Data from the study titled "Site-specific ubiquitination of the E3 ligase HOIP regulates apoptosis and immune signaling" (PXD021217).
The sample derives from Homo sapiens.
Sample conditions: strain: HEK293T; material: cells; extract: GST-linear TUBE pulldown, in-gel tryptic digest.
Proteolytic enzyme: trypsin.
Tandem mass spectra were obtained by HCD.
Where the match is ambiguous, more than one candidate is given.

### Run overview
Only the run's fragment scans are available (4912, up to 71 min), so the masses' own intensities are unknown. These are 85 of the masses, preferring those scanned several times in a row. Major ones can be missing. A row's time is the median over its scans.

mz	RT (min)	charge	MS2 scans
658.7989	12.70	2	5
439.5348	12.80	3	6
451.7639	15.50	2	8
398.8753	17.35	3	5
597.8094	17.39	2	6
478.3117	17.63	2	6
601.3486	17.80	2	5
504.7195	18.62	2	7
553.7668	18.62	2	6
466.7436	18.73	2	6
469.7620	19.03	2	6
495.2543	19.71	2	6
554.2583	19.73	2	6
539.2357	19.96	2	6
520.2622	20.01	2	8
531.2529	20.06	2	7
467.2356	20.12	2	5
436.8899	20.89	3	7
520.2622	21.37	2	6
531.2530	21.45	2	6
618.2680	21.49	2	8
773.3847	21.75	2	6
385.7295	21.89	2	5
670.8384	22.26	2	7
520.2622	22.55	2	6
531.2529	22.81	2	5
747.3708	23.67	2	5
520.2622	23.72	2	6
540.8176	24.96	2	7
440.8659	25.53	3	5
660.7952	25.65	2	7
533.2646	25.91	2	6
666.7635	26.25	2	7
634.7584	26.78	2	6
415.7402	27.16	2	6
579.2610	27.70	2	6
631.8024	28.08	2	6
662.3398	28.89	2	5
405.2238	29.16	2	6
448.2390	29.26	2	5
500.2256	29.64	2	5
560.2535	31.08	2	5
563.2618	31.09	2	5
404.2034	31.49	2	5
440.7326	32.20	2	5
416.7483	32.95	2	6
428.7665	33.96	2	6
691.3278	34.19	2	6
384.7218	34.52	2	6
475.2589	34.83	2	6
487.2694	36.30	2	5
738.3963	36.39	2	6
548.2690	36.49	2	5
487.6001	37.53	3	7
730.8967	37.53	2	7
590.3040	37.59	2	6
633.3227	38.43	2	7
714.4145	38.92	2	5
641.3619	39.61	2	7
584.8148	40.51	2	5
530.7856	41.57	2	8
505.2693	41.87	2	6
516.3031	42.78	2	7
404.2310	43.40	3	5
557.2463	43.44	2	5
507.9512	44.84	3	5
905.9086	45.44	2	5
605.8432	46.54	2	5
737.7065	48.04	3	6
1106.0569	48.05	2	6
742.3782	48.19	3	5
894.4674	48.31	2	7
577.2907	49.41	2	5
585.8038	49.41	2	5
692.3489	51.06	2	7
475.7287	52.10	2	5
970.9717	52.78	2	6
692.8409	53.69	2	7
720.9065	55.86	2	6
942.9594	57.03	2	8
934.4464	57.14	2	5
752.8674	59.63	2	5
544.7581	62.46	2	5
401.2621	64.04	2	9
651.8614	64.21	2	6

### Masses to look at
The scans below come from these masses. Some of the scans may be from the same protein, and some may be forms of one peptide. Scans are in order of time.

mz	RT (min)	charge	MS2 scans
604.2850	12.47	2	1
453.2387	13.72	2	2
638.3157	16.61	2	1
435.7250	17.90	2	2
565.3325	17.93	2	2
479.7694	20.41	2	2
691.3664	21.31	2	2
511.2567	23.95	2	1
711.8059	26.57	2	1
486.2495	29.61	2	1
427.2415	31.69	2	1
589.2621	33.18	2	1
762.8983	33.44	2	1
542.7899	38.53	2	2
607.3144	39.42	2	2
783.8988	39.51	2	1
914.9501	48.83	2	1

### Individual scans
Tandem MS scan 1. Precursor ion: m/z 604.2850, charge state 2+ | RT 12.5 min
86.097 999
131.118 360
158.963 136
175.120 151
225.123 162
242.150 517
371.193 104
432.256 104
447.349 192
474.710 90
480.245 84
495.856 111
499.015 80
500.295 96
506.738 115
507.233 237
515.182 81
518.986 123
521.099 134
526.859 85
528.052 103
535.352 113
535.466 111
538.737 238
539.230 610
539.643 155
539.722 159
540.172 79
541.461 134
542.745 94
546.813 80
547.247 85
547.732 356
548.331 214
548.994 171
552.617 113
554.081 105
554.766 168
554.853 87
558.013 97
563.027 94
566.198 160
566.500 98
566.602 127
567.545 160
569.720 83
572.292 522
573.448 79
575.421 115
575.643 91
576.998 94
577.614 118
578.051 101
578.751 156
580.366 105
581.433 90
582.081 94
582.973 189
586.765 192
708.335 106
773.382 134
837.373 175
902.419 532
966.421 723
Interpretation: IQEEM(ox)EKER
Certainty: near certain, 99%
Close rivals: -
Protein: Unconventional myosin-VI (MYO6, Q9UM54)
Labelled peaks:
  175.120 y1 +R
  432.256 y3 +KE
  708.335 y5 +M(ox)E
  837.373 y6 +E
  966.421 y7 +E
  242.150 b2 +IQ
  371.193 b3 +E
  773.382 y6-CH4SO
  902.419 y7-CH4SO
  474.710 y7-H2O++
  538.737 y8-H2O++
  539.230 y8-NH3++
  225.123 b2-NH3
  86.097 imm L/I

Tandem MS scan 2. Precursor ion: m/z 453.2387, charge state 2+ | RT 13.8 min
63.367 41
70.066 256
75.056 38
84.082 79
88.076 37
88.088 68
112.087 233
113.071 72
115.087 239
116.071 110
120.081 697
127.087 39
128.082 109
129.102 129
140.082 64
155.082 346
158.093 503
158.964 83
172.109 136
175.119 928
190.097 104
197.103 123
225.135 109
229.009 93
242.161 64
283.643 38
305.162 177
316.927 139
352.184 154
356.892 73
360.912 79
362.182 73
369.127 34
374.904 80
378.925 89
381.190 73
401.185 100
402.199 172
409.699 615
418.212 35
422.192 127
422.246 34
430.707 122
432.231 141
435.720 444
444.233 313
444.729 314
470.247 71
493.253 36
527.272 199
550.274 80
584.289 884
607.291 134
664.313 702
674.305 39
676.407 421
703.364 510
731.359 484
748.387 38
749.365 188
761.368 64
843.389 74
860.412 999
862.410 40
Interpretation: (me2)-GRGGGGGGFR
Certainty: very likely, 90%
Close rivals: -
Protein: Keratin, type II cytoskeletal 2 epidermal (KRT2, P35908) (or a close relative), a common contaminant
Labelled peaks:
  175.119 y1 +R
  493.253 y5
  550.274 y6 +G
  607.291 y7 +G
  664.313 y8 +G
  242.161 b2 +(me2)-GR
  470.247 b6
  527.272 b7 +G
  584.289 b8 +G
  731.359 b9 +F
  158.093 y1-NH3
  305.162 y2-NH3
  362.182 y3-NH3
  402.199 y9-NH3++
  225.135 b2-NH3
  283.643 b8-H2O++
  703.364 a9
  444.233 parent-H2O++
  444.729 parent-NH3++
  112.087 imm R-NH3
  120.081 imm F

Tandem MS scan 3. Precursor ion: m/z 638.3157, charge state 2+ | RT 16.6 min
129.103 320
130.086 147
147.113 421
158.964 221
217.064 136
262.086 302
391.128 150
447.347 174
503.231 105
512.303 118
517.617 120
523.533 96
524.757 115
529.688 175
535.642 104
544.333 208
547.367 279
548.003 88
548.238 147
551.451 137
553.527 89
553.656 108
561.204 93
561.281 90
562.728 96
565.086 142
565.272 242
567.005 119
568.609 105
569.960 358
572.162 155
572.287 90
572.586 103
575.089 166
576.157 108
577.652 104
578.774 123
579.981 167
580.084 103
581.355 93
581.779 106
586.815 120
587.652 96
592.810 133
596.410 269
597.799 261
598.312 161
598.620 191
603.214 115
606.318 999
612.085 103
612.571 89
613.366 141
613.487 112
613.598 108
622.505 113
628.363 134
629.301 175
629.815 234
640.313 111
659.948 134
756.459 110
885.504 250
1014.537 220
Interpretation: M(ox)NEEKE(-h2o)ELKK
Certainty: toss-up, 45%
Close rivals: M(ox)NEEKEE(-h2o)LKK, toss-up, 45%
Too few site-determining ions to place the modification firmly.
Protein: TNFAIP3-interacting protein 1 (TNIP1, Q15025)
Labelled peaks (first sequence):
  147.113 y1 +K
  628.363 y5
  756.459 y6 +K
  885.504 y7 +E
  1014.537 y8 +E
  262.086 b2 +M(ox)N
  391.128 b3 +E
  129.103 y1-H2O
  130.086 y1-NH3
  606.318 parent-CH4SO++

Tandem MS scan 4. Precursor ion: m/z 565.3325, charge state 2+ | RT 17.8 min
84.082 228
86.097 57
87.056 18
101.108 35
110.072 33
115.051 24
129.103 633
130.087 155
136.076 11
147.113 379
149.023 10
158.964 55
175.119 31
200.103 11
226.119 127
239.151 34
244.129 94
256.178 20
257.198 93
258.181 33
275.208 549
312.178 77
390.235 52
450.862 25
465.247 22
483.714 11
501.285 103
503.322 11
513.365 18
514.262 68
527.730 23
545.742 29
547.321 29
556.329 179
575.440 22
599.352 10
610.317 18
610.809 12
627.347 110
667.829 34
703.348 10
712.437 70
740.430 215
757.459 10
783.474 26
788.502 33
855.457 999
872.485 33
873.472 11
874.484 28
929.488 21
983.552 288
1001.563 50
Interpretation: VREELIDKK
Certainty: near certain, 99%
Close rivals: -
Protein: Isoleucine--tRNA ligase, cytoplasmic (IARS1, P41252)
Labelled peaks:
  147.113 y1 +K
  275.208 y2 +K
  390.235 y3 +D
  503.322 y4 +I
  874.484 y7 +EEL
  256.178 b2 +VR
  514.262 b4 +EE
  627.347 b5 +L
  740.430 b6 +I
  855.457 b7 +D
  983.552 b8 +K
  129.103 y1-H2O
  130.087 y1-NH3
  257.198 y2-H2O
  258.181 y2-NH3
  239.151 b2-NH3
  610.317 b5-NH3
  599.352 a5
  712.437 a6
  556.329 parent-H2O++
  244.129 int DK
  84.082 imm K-NH3
  86.097 imm L/I
  101.108 imm K

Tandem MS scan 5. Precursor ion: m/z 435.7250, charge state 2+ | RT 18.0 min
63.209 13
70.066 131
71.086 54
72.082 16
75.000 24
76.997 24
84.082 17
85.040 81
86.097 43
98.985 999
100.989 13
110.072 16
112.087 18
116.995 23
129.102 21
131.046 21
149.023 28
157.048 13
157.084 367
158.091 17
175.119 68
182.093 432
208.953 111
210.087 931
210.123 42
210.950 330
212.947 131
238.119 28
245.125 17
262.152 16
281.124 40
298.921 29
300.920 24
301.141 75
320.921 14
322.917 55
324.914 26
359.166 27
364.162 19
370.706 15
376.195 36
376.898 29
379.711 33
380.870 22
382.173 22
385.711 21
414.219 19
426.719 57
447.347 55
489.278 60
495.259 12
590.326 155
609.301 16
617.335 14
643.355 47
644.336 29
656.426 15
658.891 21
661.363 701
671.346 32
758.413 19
Interpretation: (me2)-HVETNSR
Certainty: long shot, 25%
Close rivals: something unlisted, likely, 75%
Protein: Nesprin-1 (SYNE1, Q8NF91), if the peptide is right
Labelled peaks:
  175.119 y1 +R
  262.152 y2 +S
  376.195 y3 +N
  495.259 b4
  609.301 b5 +N
  158.091 y1-NH3
  245.125 y2-NH3
  359.166 y3-NH3
  426.719 parent-H2O++
  72.082 imm V
  110.072 imm H
  112.087 imm R-NH3

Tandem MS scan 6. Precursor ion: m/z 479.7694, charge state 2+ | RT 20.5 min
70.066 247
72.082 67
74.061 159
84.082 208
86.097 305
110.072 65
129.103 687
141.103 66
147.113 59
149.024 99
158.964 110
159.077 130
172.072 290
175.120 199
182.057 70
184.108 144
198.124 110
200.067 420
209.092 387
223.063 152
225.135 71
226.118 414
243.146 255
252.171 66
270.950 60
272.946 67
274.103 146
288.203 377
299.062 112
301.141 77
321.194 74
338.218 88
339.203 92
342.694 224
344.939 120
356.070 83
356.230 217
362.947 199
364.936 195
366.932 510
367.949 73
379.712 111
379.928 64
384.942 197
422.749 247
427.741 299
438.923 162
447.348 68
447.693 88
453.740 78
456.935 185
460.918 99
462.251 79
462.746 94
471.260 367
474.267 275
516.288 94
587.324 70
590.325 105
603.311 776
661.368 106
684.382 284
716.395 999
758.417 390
Interpretation: NKLEGEIR
Certainty: very likely, 90%
Close rivals: -
Protein: Angiomotin (AMOT, Q4VCS5) (or a close relative)
Labelled peaks:
  175.120 y1 +R
  288.203 y2 +I
  474.267 y4 +GE
  603.311 y5 +E
  716.395 y6 +L
  422.749 y7++ +K
  243.146 b2 +NK
  356.230 b3 +L
  225.135 b2-H2O
  226.118 b2-NH3
  338.218 b3-H2O
  339.203 b3-NH3
  471.260 parent-NH3++
  84.082 imm K-NH3
  86.097 imm L/I

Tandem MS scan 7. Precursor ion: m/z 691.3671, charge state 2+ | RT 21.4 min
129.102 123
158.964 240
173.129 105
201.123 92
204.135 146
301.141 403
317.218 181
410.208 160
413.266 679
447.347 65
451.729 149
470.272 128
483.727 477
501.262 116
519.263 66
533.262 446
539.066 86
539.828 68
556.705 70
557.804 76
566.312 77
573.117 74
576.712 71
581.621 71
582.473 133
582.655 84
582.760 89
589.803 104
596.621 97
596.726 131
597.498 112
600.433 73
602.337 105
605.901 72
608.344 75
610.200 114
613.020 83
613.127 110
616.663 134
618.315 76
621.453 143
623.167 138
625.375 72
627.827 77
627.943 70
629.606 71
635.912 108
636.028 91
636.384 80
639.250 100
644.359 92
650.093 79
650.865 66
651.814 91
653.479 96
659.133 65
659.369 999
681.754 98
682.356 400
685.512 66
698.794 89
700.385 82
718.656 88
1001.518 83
Interpretation: LRAEPDHM(ox)VLGK
Certainty: near certain, 98%
Close rivals: -
Protein: Isoleucine--tRNA ligase, cytoplasmic (IARS1, P41252)
Labelled peaks:
  204.135 y2 +GK
  317.218 y3 +L
  700.385 y6 +HM(ox)V
  470.272 b4
  682.356 b6 +PD
  410.208 b7++ +H
  483.727 b8++ +M(ox)
  533.262 b9++ +V
  589.803 b10++ +L
  618.315 b11++ +G
  129.102 y1-H2O
  636.384 y6-CH4SO
  1001.518 b9-CH4SO
  659.369 parent-CH4SO++

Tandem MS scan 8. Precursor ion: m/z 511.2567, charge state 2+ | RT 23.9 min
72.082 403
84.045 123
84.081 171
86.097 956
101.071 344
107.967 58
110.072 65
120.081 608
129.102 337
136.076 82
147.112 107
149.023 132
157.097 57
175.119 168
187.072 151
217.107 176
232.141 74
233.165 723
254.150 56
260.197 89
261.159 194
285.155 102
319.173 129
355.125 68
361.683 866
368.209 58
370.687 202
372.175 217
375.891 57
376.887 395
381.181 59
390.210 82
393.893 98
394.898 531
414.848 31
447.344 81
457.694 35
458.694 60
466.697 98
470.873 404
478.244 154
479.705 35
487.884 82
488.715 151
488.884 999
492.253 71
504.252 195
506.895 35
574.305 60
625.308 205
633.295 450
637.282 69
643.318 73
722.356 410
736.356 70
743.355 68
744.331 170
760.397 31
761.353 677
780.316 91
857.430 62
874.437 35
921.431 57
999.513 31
Interpretation: FLQENASGR
Certainty: near certain, 99%
Close rivals: -
Protein: E3 ubiquitin-protein ligase RNF123 (RNF123, Q5XPI4)
Labelled peaks:
  175.119 y1 +R
  232.141 y2 +G
  319.173 y3 +S
  390.210 y4 +A
  504.252 y5 +N
  633.295 y6 +E
  761.353 y7 +Q
  381.181 y7++
  874.437 y8 +L
  261.159 b2 +FL
  744.331 y7-NH3
  372.175 y7-H2O++
  233.165 a2
  84.045 imm E-H2O
  86.097 imm L/I
  101.071 imm Q
  120.081 imm F

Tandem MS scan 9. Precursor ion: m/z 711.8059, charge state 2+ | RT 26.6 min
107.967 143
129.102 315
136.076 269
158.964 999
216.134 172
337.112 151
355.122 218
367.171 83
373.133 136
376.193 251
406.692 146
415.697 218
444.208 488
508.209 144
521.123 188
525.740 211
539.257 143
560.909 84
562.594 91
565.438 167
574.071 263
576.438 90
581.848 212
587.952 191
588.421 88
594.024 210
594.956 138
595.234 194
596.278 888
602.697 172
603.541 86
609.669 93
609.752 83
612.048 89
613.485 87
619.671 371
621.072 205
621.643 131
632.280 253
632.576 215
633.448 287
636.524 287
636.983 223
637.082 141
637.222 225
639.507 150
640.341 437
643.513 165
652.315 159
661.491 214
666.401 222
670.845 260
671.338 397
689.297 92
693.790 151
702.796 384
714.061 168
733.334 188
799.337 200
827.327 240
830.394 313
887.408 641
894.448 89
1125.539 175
Interpretation: (pyro)-QSSSYGPHGYGSGR
Certainty: near certain, 99%
Close rivals: -
Protein: Hornerin (HRNR, Q86YZ3), a common contaminant
Labelled peaks:
  376.193 y4
  539.257 y5 +Y
  596.278 y6 +G
  733.334 y7 +H
  367.171 y7++
  830.394 y8 +P
  415.697 y8++
  887.408 y9 +G
  444.208 y9++
  525.740 y10++ +Y
  373.133 b4
  827.327 b8
  406.692 y8-H2O++
  355.122 b4-H2O
  799.337 a8
  702.796 parent-H2O++
  136.076 imm Y

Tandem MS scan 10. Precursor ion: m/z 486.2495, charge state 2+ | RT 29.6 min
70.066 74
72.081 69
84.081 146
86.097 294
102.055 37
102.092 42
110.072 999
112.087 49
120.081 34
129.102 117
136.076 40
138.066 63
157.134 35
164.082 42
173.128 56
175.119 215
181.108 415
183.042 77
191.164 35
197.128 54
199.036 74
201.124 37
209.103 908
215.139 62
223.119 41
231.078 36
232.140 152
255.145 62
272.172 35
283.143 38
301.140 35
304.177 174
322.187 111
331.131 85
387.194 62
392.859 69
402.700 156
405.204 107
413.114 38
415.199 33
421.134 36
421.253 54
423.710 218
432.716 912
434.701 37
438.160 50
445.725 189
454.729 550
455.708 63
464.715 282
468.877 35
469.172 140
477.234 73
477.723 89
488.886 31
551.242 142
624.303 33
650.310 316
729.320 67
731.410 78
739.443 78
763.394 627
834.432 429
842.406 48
Interpretation: HAIVIC[+45.9877]NR
Certainty: very likely, 90%
Close rivals: -
Protein: Coatomer subunit alpha (COPA, P53621)
Labelled peaks:
  175.119 y1 +R
  438.160 y3 +C[+45.9877]N
  551.242 y4 +I
  650.310 y5 +V
  763.394 y6 +I
  834.432 y7 +A
  209.103 b2 +HA
  322.187 b3 +I
  421.253 b4 +V
  421.134 y3-NH3
  304.177 b3-H2O
  181.108 a2
  72.081 imm V
  86.097 imm L/I
  110.072 imm H
  112.087 imm R-NH3

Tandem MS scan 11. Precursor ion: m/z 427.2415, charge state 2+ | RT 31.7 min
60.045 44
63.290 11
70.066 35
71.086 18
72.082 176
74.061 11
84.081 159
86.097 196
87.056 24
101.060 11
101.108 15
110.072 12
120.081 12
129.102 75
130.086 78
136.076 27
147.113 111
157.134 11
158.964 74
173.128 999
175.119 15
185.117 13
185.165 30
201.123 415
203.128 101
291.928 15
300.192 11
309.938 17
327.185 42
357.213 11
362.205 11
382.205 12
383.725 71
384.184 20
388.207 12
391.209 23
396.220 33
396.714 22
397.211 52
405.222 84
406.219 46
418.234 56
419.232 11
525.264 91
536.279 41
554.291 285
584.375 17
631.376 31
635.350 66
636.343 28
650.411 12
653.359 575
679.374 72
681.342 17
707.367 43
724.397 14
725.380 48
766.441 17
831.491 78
Interpretation: SIKEQVK and a sodium ion in place of a proton (+21.982 Da), position not fixed by the fragments
Certainty: very likely, 90%
Close rivals: -
Protein: Nesprin-1 (SYNE1, Q8NF91)
Labelled peaks:
  147.113 y1 +K
  525.264 y4 +E(na)QV
  653.359 y5 +K
  327.185 y5++
  766.441 y6 +I
  383.725 y6++
  201.123 b2 +SI
  707.367 b6
  129.102 y1-H2O
  130.086 y1-NH3
  357.213 y3-NH3
  635.350 y5-H2O
  60.045 a1
  173.128 a2
  679.374 a6
  418.234 parent-H2O++
  72.082 imm V
  84.081 imm K-NH3
  86.097 imm L/I
  101.108 imm K

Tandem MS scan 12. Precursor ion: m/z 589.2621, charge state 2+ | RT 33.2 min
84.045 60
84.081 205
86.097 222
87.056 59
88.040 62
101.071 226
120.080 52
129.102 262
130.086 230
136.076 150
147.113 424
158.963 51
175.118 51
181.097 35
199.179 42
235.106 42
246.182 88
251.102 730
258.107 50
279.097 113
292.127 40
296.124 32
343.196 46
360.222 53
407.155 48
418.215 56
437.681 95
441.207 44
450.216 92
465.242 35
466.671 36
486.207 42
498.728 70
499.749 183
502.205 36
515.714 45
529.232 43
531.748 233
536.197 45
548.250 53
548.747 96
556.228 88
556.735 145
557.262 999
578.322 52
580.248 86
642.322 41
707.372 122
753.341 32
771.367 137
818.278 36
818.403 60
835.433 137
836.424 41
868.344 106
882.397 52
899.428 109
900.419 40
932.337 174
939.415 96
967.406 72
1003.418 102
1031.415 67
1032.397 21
Interpretation: no reliable match

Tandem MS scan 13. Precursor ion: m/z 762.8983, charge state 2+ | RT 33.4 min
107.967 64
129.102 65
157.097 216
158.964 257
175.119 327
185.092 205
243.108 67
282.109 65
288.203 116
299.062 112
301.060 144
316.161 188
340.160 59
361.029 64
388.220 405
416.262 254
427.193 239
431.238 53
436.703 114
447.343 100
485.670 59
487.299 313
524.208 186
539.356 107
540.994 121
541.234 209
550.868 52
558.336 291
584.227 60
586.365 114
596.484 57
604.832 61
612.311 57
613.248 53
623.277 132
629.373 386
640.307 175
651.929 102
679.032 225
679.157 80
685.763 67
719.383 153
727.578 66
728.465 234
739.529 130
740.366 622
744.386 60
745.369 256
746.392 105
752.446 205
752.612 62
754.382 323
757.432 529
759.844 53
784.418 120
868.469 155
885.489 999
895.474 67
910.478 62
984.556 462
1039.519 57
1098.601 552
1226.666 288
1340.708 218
Interpretation: SPNQNVQQAAAGALR
Certainty: near certain, 99%
Close rivals: -
Protein: Plakophilin-1 (PKP1, Q13835)
Labelled peaks:
  175.119 y1 +R
  288.203 y2 +L
  416.262 y4 +GA
  487.299 y5 +A
  558.336 y6 +A
  629.373 y7 +A
  757.432 y8 +Q
  885.489 y9 +Q
  984.556 y10 +V
  1098.601 y11 +N
  1226.666 y12 +Q
  1340.708 y13 +N
  719.383 y14++ +P
  185.092 b2 +SP
  427.193 b4 +NQ
  541.234 b5 +N
  640.307 b6 +V
  868.469 y9-NH3
  282.109 b3-NH3
  524.208 b5-NH3
  623.277 b6-NH3
  157.097 a2
  612.311 a6
  754.382 parent-NH3++
  243.108 int NQ
  340.160 int PNQ

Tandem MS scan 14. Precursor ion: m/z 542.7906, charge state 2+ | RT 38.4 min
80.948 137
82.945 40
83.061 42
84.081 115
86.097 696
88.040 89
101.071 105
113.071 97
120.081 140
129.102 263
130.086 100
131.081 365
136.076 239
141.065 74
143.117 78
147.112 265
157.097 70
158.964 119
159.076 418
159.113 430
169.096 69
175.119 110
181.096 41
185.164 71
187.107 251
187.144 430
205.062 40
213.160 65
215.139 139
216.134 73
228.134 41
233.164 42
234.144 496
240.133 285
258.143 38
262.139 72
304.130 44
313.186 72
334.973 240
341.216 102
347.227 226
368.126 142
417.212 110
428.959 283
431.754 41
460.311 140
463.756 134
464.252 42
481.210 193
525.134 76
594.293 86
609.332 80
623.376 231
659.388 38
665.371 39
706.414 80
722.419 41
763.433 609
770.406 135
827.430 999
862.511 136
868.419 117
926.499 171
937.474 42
Interpretation: ASVGM(ox)YLISK
Certainty: near certain, 99%
Close rivals: -
Protein: Asparagine synthetase [glutamine-hydrolyzing] (ASNS, P08243)
Labelled peaks:
  147.112 y1 +K
  234.144 y2 +S
  347.227 y3 +I
  460.311 y4 +L
  623.376 y5 +Y
  770.406 y6 +M(ox)
  827.430 y7 +G
  926.499 y8 +V
  463.756 y8++
  159.076 b2 +AS
  258.143 b3 +V
  129.102 y1-H2O
  130.086 y1-NH3
  216.134 y2-H2O
  706.414 y6-CH4SO
  763.433 y7-CH4SO
  431.754 y8-CH4SO++
  141.065 b2-H2O
  240.133 b3-H2O
  131.081 a2
  157.097 int VG
  159.113 int SV-CO
  169.096 int SV-H2O
  187.107 int SV
  205.062 int GM(ox)
  304.130 int VGM(ox)
  368.126 int GM(ox)Y
  481.210 int GM(ox)YL
  84.081 imm K-NH3
  86.097 imm L/I
  136.076 imm Y

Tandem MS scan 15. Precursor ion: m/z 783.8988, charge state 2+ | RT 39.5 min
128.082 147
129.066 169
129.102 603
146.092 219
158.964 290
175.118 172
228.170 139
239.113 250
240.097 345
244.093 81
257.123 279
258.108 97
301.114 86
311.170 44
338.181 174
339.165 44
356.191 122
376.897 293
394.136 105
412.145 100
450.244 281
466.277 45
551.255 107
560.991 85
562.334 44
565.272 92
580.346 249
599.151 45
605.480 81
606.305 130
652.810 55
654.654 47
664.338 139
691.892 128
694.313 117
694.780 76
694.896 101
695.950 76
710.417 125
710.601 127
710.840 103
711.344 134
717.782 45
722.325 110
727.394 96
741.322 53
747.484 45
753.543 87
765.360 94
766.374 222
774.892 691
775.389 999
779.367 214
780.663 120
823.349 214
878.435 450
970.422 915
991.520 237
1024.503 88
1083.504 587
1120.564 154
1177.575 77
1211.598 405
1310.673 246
Interpretation: QQVKIFEEDFQR
Certainty: near certain, 99%
Close rivals: -
Protein: TNFAIP3-interacting protein 1 (TNIP1, Q15025)
Labelled peaks:
  175.118 y1 +R
  450.244 y3 +FQ
  565.272 y4 +D
  694.313 y5 +E
  823.349 y6 +E
  970.422 y7 +F
  1083.504 y8 +I
  1211.598 y9 +K
  606.305 y9++
  1310.673 y10 +V
  257.123 b2 +QQ
  356.191 b3 +V
  239.113 b2-H2O
  240.097 b2-NH3
  338.181 b3-H2O
  339.165 b3-NH3
  466.277 b4-H2O
  580.346 b5-NH3
  774.892 parent-H2O++
  775.389 parent-NH3++
  228.170 int VK

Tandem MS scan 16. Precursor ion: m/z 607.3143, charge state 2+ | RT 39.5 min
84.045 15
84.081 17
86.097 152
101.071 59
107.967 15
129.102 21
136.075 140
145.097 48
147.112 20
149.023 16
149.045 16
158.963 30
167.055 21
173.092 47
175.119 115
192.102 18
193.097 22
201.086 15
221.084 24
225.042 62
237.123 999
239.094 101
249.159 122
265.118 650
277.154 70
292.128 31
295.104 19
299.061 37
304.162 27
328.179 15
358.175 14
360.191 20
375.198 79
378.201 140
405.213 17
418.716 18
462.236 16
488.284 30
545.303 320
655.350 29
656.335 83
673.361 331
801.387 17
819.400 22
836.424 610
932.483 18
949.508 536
Interpretation: no peptide assigned

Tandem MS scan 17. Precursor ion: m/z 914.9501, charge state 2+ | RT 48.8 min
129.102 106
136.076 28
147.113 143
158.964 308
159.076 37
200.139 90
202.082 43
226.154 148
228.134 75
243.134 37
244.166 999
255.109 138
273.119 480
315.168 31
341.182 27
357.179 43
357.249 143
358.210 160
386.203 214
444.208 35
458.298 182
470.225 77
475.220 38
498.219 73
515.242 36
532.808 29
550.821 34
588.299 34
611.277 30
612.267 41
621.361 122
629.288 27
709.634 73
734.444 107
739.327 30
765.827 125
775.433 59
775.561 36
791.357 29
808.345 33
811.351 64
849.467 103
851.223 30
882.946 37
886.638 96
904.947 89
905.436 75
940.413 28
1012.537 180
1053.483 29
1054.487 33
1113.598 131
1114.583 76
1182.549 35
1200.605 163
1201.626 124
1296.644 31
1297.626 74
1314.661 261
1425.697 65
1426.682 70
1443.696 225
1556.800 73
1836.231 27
Interpretation: ASNLENSTYDLYTIPK
Certainty: near certain, 99%
Close rivals: -
Protein: Coatomer subunit alpha (COPA, P53621)
Labelled peaks:
  147.113 y1 +K
  244.166 y2 +P
  357.249 y3 +I
  458.298 y4 +T
  621.361 y5 +Y
  734.444 y6 +L
  849.467 y7 +D
  1012.537 y8 +Y
  1200.605 y10 +ST
  1314.661 y11 +N
  1443.696 y12 +E
  1556.800 y13 +L
  159.076 b2 +AS
  273.119 b3 +N
  386.203 b4 +L
  515.242 b5 +E
  629.288 b6 +N
  129.102 y1-H2O
  226.154 y2-H2O
  1296.644 y11-H2O
  1297.626 y11-NH3
  1425.697 y12-H2O
  1426.682 y12-NH3
  255.109 b3-H2O
  498.219 b5-NH3
  611.277 b6-H2O
  612.267 b6-NH3
  358.210 a4
  200.139 int NL-CO
  202.082 int SN
  228.134 int NL
  243.134 int LE
  315.168 int SNL
  357.179 int NLE
  444.208 int SNLE
  136.076 imm Y

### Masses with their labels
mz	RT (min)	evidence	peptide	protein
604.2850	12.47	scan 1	IQEEM(ox)EKER	MYO6
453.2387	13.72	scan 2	(me2)-GRGGGGGGFR	KRT2 (or a close relative), a contaminant
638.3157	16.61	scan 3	M(ox)NEEKE(-h2o)ELKK (site uncertain)	TNIP1
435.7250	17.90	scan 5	(me2)-HVETNSR (only a guess)	SYNE1, if the peptide is right
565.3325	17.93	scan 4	VREELIDKK	IARS1
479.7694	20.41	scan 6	NKLEGEIR	AMOT (or a close relative)
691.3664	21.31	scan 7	LRAEPDHM(ox)VLGK	IARS1
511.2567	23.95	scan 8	FLQENASGR	RNF123
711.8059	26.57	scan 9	(pyro)-QSSSYGPHGYGSGR	HRNR, a contaminant
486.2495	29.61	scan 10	HAIVIC[+45.9877]NR	COPA
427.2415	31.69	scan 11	SIKEQVK with a sodium ion in place of a proton (+21.982 Da); the site is not settled	SYNE1
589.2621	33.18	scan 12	unknown	-
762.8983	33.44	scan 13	SPNQNVQQAAAGALR	PKP1
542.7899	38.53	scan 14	ASVGM(ox)YLISK	ASNS
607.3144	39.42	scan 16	unknown	-
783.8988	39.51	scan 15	QQVKIFEEDFQR	TNIP1
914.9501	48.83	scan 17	ASNLENSTYDLYTIPK	COPA

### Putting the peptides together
- Scans 3 and 15: 2 peptides of TNFAIP3-interacting protein 1 (TNIP1, Q15025). These scans cover residues 464-475 and 483-492 of its 636 residues.
- Scans 4 and 7: 2 peptides of Isoleucine--tRNA ligase, cytoplasmic (IARS1, P41252). These scans cover residues 809-817 and 892-903 of its 1262 residues.
- Scans 10 and 17: 2 peptides of Coatomer subunit alpha (COPA, P53621). These scans cover residues 383-398 and 509-516 of its 1224 residues.